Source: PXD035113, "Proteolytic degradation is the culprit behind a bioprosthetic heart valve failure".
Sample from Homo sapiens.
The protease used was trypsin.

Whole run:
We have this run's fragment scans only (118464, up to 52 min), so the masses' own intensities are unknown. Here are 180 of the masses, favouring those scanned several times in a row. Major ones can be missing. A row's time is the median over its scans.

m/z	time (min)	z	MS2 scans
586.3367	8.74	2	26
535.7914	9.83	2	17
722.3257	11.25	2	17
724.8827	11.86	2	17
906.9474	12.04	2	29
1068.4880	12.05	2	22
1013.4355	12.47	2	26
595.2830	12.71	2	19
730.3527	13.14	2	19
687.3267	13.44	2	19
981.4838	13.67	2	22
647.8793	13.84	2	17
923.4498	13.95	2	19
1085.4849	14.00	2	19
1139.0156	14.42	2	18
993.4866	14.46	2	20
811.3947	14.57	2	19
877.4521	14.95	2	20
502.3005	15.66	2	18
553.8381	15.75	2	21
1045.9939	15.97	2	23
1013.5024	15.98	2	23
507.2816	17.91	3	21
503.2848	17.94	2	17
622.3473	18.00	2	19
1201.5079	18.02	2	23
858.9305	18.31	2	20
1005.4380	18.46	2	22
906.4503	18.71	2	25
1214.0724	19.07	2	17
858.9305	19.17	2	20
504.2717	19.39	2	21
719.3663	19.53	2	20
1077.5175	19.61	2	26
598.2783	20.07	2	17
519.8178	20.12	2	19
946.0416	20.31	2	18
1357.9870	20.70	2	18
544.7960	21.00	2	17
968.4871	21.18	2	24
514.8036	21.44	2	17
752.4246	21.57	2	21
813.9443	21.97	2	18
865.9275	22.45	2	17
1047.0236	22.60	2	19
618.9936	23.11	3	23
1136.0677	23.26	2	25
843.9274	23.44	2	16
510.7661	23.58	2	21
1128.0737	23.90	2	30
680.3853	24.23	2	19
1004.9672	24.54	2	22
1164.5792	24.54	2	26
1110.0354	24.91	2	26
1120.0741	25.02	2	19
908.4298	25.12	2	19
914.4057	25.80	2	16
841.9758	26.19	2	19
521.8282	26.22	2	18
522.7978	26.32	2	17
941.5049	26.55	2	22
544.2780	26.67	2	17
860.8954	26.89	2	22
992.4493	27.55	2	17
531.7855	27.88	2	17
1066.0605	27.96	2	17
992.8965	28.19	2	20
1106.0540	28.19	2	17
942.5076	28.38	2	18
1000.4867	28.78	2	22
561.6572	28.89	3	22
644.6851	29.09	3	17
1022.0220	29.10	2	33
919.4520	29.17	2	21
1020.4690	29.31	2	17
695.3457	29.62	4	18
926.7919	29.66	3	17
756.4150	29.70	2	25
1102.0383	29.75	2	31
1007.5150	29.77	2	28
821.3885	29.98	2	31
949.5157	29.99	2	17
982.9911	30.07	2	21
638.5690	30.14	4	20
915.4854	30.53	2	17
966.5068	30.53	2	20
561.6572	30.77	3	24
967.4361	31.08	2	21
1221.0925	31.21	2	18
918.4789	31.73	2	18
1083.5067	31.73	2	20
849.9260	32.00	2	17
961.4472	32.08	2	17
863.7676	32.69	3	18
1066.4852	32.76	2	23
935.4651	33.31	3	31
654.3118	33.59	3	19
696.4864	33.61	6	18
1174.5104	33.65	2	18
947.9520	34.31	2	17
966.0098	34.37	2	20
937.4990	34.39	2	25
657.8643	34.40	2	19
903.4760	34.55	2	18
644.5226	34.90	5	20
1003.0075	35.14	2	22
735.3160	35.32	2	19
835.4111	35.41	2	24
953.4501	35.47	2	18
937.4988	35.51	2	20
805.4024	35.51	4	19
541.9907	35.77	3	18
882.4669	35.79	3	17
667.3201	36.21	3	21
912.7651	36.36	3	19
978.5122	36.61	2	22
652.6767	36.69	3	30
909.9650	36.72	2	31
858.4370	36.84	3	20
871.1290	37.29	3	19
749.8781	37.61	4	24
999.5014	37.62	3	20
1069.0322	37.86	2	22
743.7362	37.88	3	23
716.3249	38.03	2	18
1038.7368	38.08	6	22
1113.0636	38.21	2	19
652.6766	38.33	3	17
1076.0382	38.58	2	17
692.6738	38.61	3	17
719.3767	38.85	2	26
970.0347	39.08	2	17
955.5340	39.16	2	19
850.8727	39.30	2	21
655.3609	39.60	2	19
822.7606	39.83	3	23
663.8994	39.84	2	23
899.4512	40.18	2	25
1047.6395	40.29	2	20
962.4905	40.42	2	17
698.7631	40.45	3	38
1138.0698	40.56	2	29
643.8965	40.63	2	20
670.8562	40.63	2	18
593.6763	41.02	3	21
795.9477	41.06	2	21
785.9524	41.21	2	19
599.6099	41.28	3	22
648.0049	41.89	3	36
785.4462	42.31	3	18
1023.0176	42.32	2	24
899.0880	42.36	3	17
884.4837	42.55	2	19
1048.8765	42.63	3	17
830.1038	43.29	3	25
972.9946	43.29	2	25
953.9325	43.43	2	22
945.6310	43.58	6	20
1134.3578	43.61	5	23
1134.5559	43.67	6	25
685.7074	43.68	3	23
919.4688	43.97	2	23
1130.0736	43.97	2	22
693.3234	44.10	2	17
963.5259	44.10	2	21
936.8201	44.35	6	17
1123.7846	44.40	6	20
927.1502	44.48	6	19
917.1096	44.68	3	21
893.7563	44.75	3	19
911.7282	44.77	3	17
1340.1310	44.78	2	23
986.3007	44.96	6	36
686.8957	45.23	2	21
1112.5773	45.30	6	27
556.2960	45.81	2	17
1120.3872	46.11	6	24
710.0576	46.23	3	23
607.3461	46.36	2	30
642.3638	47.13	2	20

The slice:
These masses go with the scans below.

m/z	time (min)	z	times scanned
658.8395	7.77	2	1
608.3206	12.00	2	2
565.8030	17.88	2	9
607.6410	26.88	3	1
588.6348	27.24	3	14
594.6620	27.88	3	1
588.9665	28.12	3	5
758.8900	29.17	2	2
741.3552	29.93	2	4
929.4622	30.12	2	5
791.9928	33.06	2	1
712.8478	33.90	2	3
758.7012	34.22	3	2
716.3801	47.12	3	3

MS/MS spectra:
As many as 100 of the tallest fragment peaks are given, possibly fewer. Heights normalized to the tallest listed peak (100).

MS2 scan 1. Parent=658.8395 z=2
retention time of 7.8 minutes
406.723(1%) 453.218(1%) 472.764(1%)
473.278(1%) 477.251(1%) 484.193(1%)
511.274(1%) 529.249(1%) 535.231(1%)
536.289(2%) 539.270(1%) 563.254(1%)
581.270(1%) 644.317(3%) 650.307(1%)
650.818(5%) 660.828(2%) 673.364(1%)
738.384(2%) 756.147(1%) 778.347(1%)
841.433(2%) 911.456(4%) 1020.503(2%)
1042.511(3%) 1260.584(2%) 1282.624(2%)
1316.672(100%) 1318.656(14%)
Best match: ARGQGSSPVAMQK, 0.90
Ion assignments:
* 453.22 = b5-NH3
* 477.25 = y4
* 539.27 = b6-H2O
* 644.32 = b7
* 673.36 = y6
* 911.46 = b10
* 1042.51 = b11
* 1316.67 = precursor

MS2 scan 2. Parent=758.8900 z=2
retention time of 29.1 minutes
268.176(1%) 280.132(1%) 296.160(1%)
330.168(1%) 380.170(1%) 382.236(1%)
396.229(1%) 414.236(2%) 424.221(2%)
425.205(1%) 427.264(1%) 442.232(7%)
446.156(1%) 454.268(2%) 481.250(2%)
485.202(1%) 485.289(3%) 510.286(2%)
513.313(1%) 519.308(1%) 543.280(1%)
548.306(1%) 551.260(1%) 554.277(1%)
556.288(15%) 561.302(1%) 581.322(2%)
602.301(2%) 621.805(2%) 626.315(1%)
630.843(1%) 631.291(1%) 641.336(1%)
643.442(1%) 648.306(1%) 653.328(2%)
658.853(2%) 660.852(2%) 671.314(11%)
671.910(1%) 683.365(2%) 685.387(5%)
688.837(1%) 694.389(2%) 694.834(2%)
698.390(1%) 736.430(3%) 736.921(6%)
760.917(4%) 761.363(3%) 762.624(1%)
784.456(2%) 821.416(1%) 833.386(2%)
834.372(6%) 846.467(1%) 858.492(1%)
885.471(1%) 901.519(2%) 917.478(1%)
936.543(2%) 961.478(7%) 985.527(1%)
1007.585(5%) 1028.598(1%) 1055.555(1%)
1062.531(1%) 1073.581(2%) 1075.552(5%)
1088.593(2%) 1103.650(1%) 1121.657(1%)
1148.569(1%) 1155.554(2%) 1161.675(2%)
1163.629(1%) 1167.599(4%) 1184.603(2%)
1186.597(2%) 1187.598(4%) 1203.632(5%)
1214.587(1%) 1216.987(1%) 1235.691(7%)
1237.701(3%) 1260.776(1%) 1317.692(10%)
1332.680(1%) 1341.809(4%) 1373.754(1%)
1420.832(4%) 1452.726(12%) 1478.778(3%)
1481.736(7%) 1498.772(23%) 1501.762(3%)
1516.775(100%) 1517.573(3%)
Best match: EALQIKYN(deam)FSFR, 0.99
Ion assignments:
* 296.16 = b3-H2O
* 414.24 = a4
* 424.22 = b4-H2O
* 425.21 = b4-NH3
* 442.23 = b4
* 481.25 = b8++
* 556.29 = y4
* 602.30 = y9++
* 658.85 = y10++
* 671.31 = y5
* 834.37 = y6
* 846.47 = b7
* 1075.55 = y8
* 1186.60 = y9-NH3
* 1203.63 = y9
* 1516.78 = precursor

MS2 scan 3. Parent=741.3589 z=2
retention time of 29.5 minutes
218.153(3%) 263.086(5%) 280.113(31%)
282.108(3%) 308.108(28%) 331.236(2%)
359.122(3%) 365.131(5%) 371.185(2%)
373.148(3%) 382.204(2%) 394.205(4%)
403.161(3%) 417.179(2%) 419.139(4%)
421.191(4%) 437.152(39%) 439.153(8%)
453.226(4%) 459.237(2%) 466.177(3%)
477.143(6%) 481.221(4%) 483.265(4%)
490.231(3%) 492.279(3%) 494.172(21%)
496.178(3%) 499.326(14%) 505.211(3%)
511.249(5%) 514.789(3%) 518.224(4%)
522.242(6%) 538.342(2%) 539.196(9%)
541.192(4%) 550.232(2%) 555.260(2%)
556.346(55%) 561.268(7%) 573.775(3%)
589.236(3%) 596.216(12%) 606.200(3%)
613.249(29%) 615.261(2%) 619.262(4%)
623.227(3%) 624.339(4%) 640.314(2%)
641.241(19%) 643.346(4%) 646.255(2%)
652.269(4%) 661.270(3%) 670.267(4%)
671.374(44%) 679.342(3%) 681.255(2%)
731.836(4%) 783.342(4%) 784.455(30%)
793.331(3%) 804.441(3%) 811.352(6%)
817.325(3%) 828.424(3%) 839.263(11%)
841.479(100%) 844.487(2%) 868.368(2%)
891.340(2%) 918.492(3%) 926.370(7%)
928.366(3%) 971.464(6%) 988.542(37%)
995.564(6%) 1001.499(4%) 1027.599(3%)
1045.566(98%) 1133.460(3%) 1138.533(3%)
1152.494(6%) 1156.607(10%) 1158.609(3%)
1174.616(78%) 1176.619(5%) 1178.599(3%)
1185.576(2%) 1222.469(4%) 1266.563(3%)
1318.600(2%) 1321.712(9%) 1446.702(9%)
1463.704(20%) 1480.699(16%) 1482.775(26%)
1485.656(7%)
Best match: C(cam)FEGFGIDGPAIAK, 0.99
Ion assignments:
* 218.15 = y2
* 280.11 = a2
* 308.11 = b2
* 331.24 = y3
* 419.14 = b3-H2O
* 437.15 = b3
* 466.18 = a4
* 494.17 = b4
* 499.33 = y5
* 556.35 = y6
* 613.25 = a5
* 623.23 = b5-H2O
* 641.24 = b5
* 671.37 = y7
* 784.46 = y8
* 793.33 = b7-H2O
* 811.35 = b7
* 841.48 = y9
* 926.37 = b8
* 988.54 = y10
* 1045.57 = y11
* 1133.46 = b11-H2O
* 1156.61 = y12-H2O
* 1174.62 = y12

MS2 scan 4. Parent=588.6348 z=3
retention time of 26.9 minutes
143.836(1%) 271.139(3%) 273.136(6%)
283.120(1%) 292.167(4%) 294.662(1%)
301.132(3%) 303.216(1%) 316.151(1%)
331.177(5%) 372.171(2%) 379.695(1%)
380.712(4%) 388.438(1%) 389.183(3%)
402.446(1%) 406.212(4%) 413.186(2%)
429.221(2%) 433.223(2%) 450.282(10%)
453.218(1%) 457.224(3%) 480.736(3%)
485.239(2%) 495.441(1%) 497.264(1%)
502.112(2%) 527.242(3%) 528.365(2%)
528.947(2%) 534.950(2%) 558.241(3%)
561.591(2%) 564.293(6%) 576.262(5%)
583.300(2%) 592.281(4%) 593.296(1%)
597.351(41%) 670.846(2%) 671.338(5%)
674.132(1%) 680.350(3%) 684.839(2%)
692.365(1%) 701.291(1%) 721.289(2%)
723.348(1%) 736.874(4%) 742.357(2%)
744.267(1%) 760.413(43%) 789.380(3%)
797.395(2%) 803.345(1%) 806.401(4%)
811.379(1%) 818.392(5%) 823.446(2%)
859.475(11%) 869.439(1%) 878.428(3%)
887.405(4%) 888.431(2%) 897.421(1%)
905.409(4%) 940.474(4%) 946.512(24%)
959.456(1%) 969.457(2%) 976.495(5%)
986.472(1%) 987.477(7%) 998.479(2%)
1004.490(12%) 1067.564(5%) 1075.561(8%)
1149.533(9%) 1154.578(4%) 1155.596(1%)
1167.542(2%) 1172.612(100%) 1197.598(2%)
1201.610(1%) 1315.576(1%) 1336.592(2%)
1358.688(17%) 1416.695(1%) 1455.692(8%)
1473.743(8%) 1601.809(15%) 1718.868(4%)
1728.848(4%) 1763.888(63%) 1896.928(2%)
Best match: YKNWPESVYFFKR, 0.99
Ion assignments:
* 273.14 = int NW-CO
* 292.17 = b2
* 301.13 = int NW
* 303.22 = y2
* 316.15 = int ESV
* 380.71 = y5++
* 389.18 = b3-NH3
* 406.21 = b3
* 413.19 = int WPE
* 450.28 = y3
* 453.22 = b7++
* 564.29 = a4
* 592.28 = b4
* 597.35 = y4
* 670.85 = y10-H2O++
* 671.34 = b5-H2O
* 736.87 = y11++
* 760.41 = y5
* 818.39 = b6
* 859.48 = y6
* 887.41 = b7-H2O
* 905.41 = b7
* 946.51 = y7
* 976.50 = a8
* 986.47 = b8-H2O
* 1004.49 = b8
* 1075.56 = y8
* 1149.53 = b9-H2O
* 1154.58 = y9-H2O
* 1155.60 = y9-NH3
* 1167.54 = b9
* 1172.61 = y9
* 1358.69 = y10
* 1455.69 = y11-NH3
* 1763.89 = precursor

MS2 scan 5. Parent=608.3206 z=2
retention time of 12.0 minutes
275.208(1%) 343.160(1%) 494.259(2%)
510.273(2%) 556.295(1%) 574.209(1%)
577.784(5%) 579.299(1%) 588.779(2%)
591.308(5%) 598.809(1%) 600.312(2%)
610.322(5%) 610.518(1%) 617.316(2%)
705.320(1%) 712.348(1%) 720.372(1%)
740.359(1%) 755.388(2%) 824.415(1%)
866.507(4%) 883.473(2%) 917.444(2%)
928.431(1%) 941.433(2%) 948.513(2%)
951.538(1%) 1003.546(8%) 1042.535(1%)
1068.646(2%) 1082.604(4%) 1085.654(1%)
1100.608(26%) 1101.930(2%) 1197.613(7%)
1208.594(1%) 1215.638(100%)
Best match: DPHTEFTLKK, 0.90
Ion assignments:
* 275.21 = y2
* 866.51 = y7
* 941.43 = b8
* 1003.55 = y8
* 1082.60 = y9-H2O
* 1100.61 = y9
* 1215.64 = precursor

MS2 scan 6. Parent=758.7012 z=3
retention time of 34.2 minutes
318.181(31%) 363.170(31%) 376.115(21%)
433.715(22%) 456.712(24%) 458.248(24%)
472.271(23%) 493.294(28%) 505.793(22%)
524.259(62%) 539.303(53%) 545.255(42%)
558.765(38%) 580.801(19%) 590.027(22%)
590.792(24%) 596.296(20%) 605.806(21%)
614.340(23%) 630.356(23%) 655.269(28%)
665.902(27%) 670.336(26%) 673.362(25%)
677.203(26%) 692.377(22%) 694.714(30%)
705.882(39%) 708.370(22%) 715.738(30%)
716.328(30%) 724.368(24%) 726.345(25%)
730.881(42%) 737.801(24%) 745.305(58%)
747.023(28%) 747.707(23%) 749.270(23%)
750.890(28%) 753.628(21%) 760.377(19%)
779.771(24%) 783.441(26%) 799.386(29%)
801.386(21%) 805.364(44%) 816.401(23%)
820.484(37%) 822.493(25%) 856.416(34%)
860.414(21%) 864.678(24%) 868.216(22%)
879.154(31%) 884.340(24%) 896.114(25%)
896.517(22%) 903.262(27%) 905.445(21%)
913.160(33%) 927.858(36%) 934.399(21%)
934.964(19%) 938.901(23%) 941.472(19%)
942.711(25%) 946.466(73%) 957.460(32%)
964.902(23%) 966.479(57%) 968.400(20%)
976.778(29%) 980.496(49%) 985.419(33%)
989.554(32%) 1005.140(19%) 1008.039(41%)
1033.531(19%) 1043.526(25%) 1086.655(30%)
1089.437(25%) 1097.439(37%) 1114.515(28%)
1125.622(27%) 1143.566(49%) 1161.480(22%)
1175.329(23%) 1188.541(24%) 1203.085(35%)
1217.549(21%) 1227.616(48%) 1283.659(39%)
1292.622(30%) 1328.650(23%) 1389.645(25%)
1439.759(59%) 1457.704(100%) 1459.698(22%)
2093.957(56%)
Best match: EWENNKEALLTFMEQVHR, 0.90
Ion assignments:
* 524.26 = y8++
* 539.30 = y4
* 580.80 = y9++
* 799.39 = y6
* 946.47 = y7
* 1114.52 = b9
* 1143.57 = y9-NH3
* 1227.62 = b10
* 1328.65 = b11
* 1457.70 = b12-H2O

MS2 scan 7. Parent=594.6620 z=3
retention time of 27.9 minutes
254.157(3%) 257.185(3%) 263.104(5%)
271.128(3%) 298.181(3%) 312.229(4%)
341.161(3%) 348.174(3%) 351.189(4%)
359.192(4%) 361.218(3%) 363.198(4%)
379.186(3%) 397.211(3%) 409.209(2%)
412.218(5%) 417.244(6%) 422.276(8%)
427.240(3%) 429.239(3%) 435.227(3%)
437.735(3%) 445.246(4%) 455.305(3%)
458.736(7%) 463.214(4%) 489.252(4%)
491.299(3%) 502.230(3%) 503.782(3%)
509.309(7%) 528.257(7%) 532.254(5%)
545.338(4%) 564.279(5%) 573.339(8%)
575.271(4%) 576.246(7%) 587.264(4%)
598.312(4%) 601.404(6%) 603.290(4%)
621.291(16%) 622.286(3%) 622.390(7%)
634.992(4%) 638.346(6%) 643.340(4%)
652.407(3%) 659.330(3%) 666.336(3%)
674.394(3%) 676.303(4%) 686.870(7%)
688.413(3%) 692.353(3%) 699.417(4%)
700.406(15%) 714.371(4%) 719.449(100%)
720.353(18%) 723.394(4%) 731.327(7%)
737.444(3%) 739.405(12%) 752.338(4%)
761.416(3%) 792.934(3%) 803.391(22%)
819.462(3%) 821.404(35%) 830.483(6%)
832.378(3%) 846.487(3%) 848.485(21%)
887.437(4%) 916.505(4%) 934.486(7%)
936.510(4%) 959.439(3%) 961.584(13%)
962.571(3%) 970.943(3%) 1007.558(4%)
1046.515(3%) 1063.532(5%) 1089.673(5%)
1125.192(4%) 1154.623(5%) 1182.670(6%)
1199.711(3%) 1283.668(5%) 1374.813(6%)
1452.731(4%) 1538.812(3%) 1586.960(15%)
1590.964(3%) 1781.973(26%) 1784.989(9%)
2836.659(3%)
Best match: KETFDVTLEPLSFKK, 0.99
Ion assignments:
* 263.10 = int FD
* 359.19 = b3
* 422.28 = y3
* 445.25 = int PLSF
* 458.74 = b8-H2O++
* 491.30 = y4-H2O
* 509.31 = y4
* 573.34 = int PLSFK
* 621.29 = b5
* 622.39 = y5
* 719.45 = y6
* 720.35 = b6
* 803.39 = b7-H2O
* 821.40 = b7
* 830.48 = y7-H2O
* 848.49 = y7
* 934.49 = b8
* 961.58 = y8
* 1046.52 = b9-NH3
* 1063.53 = b9
* 1781.97 = precursor

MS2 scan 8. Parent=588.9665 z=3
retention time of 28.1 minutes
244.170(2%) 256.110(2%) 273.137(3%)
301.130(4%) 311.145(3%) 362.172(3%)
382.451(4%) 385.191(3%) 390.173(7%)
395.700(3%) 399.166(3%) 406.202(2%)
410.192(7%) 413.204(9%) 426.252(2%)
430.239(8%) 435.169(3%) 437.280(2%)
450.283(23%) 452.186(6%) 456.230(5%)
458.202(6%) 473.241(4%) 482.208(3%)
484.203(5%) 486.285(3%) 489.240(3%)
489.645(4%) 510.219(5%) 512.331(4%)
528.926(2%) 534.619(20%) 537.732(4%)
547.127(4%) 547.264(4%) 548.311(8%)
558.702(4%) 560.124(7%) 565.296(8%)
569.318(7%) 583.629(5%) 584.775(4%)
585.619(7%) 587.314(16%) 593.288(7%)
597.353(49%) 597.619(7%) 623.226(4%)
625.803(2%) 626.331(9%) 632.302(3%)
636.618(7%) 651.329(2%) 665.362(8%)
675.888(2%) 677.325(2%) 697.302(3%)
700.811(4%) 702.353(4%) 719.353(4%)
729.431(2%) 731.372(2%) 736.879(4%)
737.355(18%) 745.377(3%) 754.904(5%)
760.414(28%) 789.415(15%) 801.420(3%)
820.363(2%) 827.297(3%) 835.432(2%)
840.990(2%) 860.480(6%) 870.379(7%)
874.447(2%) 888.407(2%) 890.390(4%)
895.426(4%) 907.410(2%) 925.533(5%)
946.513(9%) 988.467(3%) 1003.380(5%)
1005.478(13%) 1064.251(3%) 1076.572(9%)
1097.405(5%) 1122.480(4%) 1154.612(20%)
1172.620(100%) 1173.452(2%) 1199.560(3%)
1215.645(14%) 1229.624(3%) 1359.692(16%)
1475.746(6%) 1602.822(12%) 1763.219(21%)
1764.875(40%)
Against scan 4, this peptide measures about 1.00 Da heavier. The peaks in common include that scan's y3, y4, y5, y7 and y9. Moved by the same mass, divided by the ion's charge: that scan's b8 to 1005.48, y11++ to 737.36.
Best match: YKN(deam)WPESVYFFKR, 0.85
Ion assignments:
* 390.17 = b3-NH3
* 399.17 = int N(deam)WP
* 410.19 = b6++
* 413.20 = int PESV
* 430.24 = y6++
* 450.28 = y3
* 584.78 = b9++
* 597.35 = y4
* 737.36 = y11++
* 760.41 = y5
* 801.42 = y12++
* 946.51 = y7
* 1005.48 = b8
* 1154.61 = y9-H2O
* 1172.62 = y9
* 1764.88 = precursor

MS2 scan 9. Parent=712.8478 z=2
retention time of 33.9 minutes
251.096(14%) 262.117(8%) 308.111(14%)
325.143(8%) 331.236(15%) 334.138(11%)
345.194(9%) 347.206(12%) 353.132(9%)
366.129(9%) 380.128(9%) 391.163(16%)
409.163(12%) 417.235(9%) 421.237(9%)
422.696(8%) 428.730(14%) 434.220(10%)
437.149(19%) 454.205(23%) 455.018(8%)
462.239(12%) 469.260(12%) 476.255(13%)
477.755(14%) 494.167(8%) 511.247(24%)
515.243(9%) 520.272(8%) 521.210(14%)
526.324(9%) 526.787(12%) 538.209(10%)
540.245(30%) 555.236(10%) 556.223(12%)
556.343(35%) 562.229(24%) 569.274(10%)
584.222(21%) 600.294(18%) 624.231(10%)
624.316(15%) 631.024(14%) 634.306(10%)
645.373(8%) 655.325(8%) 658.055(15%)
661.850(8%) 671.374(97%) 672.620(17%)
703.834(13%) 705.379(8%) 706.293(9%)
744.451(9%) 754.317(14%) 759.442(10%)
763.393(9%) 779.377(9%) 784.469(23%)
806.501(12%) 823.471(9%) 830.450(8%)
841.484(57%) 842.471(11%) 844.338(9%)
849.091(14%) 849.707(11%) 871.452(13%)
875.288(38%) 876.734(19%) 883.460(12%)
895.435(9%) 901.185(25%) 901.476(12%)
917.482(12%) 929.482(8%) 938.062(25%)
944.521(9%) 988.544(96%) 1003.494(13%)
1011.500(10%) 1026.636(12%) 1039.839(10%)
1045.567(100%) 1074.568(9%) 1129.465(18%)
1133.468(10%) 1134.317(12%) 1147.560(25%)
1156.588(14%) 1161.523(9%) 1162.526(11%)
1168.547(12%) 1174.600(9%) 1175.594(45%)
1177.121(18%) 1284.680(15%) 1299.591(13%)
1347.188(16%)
Relative to scan 3, this peptide measures about 57.02 Da lighter. Shared peaks include that scan's y3, y6, y7, y8, y9, y10, y11 and y12. Shifted by that mass: scan 3's b3 to 380.13, b4 to 437.15, b5 to 584.22, b7 to 754.32.
Best match: CFEGFGIDGPAIAK, 0.99
Ion assignments:
* 262.12 = int GFG
* 331.24 = y3
* 334.14 = int FEG
* 380.13 = b3
* 391.16 = int EGFG
* 421.24 = y9++
* 437.15 = b4
* 556.22 = a5
* 556.34 = y6
* 584.22 = b5
* 671.37 = y7
* 703.83 = precursor-H2O++
* 754.32 = b7
* 784.47 = y8
* 823.47 = y9-H2O
* 841.48 = y9
* 988.54 = y10
* 1045.57 = y11
* 1156.59 = y12-H2O
* 1174.60 = y12

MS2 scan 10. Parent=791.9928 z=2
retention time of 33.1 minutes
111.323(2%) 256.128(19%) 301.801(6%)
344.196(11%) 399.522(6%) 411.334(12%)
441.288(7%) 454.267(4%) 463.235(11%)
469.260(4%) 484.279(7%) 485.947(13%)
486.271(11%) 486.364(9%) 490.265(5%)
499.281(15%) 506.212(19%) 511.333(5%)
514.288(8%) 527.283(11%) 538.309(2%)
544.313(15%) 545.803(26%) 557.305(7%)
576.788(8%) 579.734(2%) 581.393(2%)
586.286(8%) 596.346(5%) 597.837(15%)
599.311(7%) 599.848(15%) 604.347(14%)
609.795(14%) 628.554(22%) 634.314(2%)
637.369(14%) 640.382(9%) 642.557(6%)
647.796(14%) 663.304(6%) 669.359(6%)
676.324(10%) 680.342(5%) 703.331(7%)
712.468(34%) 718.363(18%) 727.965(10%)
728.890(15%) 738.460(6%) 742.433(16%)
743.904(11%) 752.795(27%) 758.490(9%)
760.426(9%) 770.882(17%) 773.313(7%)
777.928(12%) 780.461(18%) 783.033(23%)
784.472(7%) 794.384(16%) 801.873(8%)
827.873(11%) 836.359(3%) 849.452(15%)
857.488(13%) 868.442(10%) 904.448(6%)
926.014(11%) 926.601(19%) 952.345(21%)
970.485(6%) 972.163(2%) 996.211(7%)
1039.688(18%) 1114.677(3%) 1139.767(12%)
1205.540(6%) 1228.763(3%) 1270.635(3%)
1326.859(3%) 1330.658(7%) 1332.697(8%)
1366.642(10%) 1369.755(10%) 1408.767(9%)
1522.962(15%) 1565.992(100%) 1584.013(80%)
Best match: QKSTVLTIPEIIIK, 0.90
Ion assignments:
* 344.20 = b3
* 486.36 = y4
* 527.28 = b5-NH3
* 544.31 = b5
* 712.47 = y6
* 727.97 = y13++
* 926.60 = y8
* 1039.69 = y9

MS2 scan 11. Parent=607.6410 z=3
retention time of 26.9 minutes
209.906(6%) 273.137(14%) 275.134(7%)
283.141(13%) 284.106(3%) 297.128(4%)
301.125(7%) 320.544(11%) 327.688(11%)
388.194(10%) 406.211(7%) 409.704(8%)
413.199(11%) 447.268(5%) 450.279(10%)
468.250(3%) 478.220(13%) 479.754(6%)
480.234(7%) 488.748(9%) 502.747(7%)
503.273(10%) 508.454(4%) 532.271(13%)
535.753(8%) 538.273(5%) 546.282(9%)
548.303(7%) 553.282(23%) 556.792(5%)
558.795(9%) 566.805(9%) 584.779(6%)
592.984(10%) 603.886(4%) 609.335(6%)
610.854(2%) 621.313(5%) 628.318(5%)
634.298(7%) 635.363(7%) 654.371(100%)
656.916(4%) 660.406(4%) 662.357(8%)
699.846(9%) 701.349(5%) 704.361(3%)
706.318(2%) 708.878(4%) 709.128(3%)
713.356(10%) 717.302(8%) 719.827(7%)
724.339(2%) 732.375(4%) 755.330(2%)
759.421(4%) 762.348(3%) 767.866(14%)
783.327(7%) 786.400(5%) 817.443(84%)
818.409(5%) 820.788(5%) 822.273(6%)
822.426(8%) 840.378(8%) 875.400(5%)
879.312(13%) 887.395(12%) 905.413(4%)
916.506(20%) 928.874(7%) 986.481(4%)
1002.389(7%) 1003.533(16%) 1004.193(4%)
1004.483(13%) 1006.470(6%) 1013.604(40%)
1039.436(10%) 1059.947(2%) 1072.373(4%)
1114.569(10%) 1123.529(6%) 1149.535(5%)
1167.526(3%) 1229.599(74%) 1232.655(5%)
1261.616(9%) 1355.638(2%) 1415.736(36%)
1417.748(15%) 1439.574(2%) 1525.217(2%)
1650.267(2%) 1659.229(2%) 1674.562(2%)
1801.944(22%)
Best match: YKNWPESVYFFK(cam)R, 0.25
Ion assignments:
* 275.13 = b2-NH3
* 327.69 = y4++
* 388.19 = b3-H2O
* 406.21 = b3
* 502.75 = b8++
* 654.37 = y4
* 699.85 = y10-NH3++
* 817.44 = y5
* 887.40 = b7-H2O
* 905.41 = b7
* 916.51 = y6
* 986.48 = b8-H2O
* 1003.53 = y7
* 1004.48 = b8
* 1114.57 = y8-H2O
* 1149.54 = b9-H2O
* 1167.53 = b9
* 1415.74 = y10

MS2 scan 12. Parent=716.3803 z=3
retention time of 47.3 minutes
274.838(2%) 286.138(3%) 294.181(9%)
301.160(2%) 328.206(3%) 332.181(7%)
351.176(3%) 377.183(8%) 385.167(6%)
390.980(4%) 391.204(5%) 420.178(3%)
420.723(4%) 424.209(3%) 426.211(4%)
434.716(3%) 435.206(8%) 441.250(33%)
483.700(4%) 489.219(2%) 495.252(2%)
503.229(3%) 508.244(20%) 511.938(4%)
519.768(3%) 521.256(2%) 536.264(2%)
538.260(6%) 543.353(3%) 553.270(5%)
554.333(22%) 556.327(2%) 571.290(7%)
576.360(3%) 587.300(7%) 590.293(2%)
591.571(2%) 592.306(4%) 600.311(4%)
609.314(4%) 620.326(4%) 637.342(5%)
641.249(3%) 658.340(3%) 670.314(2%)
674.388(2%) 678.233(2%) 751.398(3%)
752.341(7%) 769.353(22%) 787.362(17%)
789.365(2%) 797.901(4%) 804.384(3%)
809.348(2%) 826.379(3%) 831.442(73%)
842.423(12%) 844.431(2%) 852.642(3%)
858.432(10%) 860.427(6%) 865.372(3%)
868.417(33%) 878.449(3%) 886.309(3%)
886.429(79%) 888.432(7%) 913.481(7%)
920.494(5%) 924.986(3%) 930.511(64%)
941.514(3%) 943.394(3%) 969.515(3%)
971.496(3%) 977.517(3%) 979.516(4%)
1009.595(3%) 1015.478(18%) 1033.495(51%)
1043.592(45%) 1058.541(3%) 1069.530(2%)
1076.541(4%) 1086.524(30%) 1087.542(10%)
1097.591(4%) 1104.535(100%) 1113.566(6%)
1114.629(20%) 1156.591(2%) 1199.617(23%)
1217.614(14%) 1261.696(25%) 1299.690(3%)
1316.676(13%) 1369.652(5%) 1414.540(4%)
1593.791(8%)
Best match: (cam)-ELDRDTVFALVNYIFFK, 0.25; or ELD(cam)RDTVFALVNYIFFK, 0.25; or E(cam)LDRDTVFALVNYIFFK, 0.15
Ion assignments for the leading candidate:
* 294.18 = y2
* 377.18 = int VNY
* 434.72 = b7-H2O++
* 435.21 = b7-NH3++
* 441.25 = y3
* 508.24 = b8-H2O++
* 553.27 = b4-H2O
* 554.33 = y4
* 571.29 = b4
* 600.31 = b10-H2O++
* 609.31 = b10++
* 769.35 = b6-H2O
* 787.36 = b6
* 831.44 = y6
* 858.43 = a7
* 868.42 = b7-H2O
* 886.43 = b7
* 913.48 = y7-NH3
* 930.51 = y7
* 1015.48 = b8-H2O
* 1033.50 = b8
* 1043.59 = y8
* 1076.54 = a9
* 1086.52 = b9-H2O
* 1097.59 = y9-NH3
* 1104.54 = b9
* 1114.63 = y9
* 1199.62 = b10-H2O
* 1217.61 = b10
* 1261.70 = y10
* 1316.68 = b11
* 1593.79 = b13

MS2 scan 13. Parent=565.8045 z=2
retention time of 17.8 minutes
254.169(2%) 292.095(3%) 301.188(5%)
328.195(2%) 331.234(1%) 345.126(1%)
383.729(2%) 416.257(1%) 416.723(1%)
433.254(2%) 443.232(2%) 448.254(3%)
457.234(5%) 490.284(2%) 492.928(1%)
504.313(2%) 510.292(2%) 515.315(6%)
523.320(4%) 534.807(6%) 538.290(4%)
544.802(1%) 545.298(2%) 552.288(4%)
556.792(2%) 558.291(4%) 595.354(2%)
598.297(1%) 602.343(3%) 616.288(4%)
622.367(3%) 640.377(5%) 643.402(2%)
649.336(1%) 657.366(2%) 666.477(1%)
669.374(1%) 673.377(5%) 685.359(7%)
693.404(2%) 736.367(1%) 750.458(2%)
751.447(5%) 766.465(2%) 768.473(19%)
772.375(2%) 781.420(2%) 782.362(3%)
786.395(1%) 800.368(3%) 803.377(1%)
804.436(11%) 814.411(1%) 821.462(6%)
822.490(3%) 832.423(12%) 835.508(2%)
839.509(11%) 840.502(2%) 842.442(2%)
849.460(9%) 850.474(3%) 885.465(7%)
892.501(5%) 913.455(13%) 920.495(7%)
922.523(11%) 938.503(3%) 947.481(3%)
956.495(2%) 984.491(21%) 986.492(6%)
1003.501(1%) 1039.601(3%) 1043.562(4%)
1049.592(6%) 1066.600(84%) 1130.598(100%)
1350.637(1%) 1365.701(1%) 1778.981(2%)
Best match: SGM(ox)APRPSLAK, 0.99
Ion assignments:
* 292.10 = b3
* 331.23 = y3
* 345.13 = b4-H2O
* 457.23 = b9++
* 515.32 = y5
* 552.29 = b6-CH4SO
* 556.79 = precursor-H2O++
* 616.29 = b6
* 622.37 = int PRPSLA
* 750.46 = y7-H2O
* 751.45 = y7-NH3
* 768.47 = y7
* 772.38 = a8
* 782.36 = b8-H2O
* 800.37 = b8
* 822.49 = y8-NH3
* 839.51 = y8
* 849.46 = b9-CH4SO
* 885.47 = a9
* 913.46 = b9
* 920.50 = b10-CH4SO
* 956.50 = a10
* 984.49 = b10
* 1043.56 = y10
* 1130.60 = precursor

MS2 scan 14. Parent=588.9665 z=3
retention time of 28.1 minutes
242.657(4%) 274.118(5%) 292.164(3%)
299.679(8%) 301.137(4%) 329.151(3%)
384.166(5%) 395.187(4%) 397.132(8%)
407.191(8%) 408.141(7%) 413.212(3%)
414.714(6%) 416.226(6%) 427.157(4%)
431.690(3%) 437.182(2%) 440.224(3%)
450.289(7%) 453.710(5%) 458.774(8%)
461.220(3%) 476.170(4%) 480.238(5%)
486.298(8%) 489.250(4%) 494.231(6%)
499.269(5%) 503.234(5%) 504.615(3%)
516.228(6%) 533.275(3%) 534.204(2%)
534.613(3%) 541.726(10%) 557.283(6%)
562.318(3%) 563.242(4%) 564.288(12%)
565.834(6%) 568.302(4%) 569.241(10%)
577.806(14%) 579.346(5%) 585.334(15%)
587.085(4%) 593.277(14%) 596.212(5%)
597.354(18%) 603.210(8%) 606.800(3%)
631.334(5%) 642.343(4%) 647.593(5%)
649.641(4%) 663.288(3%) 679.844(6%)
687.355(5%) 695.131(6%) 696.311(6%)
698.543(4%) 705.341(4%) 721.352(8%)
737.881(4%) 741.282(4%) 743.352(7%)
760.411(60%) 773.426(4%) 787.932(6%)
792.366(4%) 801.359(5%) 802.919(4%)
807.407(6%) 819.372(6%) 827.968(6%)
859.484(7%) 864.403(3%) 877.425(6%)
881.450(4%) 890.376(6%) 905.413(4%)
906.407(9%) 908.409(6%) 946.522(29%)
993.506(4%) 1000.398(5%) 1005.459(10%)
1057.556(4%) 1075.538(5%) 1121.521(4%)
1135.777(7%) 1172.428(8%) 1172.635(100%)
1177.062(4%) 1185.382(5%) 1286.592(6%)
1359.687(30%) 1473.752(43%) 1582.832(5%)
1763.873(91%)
The same precursor as scan 8 and at about the same time. The peaks in common include scan 8's b8, y3, y4, y5 and y7.
Best match: YKN(deam)WPESVYFFKR, 0.90
Ion assignments:
* 292.16 = b2
* 407.19 = b3
* 450.29 = y3
* 453.71 = b7++
* 494.23 = b8-H2O++
* 503.23 = b8++
* 534.61 = y12+++
* 577.81 = y9-H2O++
* 593.28 = b4
* 597.35 = y4
* 679.84 = y10++
* 760.41 = y5
* 801.36 = b6-H2O
* 819.37 = b6
* 859.48 = y6
* 906.41 = b7
* 946.52 = y7
* 1005.46 = b8
* 1057.56 = y8-H2O
* 1075.54 = y8

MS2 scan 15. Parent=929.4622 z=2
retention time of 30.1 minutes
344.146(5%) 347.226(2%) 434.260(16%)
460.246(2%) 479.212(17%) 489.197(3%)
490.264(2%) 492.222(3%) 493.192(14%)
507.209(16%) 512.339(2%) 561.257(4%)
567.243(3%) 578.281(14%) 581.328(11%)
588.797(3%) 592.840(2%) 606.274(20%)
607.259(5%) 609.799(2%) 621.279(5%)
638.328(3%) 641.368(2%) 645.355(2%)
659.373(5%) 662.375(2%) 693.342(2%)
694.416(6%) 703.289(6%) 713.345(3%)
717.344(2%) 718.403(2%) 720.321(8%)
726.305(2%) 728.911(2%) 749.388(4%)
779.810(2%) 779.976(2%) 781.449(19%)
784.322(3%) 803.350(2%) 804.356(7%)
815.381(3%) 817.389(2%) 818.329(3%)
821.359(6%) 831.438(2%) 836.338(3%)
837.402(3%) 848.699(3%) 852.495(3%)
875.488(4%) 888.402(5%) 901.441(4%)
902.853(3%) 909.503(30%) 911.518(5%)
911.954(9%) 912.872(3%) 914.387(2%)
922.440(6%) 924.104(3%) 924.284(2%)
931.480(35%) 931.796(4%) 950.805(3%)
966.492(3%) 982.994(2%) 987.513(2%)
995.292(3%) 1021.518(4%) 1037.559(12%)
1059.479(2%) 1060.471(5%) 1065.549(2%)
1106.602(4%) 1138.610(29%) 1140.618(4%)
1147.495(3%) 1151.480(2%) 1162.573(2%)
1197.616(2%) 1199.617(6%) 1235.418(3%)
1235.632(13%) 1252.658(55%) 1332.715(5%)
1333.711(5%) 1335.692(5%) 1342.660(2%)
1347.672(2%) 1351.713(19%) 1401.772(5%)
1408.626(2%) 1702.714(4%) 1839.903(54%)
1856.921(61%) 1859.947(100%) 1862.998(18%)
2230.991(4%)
Best match: LDDYVNTQGASLFSVTK, 0.99
Ion assignments:
* 344.15 = b3
* 347.23 = y3
* 434.26 = y4
* 479.21 = a4
* 489.20 = b4-H2O
* 493.19 = int DDYV
* 507.21 = b4
* 578.28 = a5
* 581.33 = y5
* 606.27 = b5
* 694.42 = y6
* 703.29 = b6-NH3
* 720.32 = b6
* 749.39 = y14-NH3++
* 781.45 = y7
* 803.35 = b7-H2O
* 804.36 = b7-NH3
* 821.36 = b7
* 852.50 = y8
* 909.50 = y9
* 1037.56 = y10
* 1059.48 = b10-H2O
* 1060.47 = b10-NH3
* 1138.61 = y11
* 1147.50 = b11-NH3
* 1235.63 = y12-NH3
* 1252.66 = y12
* 1333.71 = y13-H2O
* 1351.71 = y13

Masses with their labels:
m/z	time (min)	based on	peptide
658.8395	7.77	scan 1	ARGQGSSPVAMQK
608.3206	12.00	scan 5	DPHTEFTLKK
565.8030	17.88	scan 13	SGM(ox)APRPSLAK
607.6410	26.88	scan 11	YKNWPESVYFFK(cam)R (only a guess)
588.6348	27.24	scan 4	YKNWPESVYFFKR
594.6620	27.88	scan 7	KETFDVTLEPLSFKK
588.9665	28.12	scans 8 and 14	YKN(deam)WPESVYFFKR
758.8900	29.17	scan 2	EALQIKYN(deam)FSFR
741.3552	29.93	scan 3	C(cam)FEGFGIDGPAIAK
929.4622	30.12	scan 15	LDDYVNTQGASLFSVTK
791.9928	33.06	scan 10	QKSTVLTIPEIIIK
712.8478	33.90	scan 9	CFEGFGIDGPAIAK
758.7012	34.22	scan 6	EWENNKEALLTFMEQVHR
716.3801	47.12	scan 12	(cam)-ELDRDTVFALVNYIFFK (only a guess)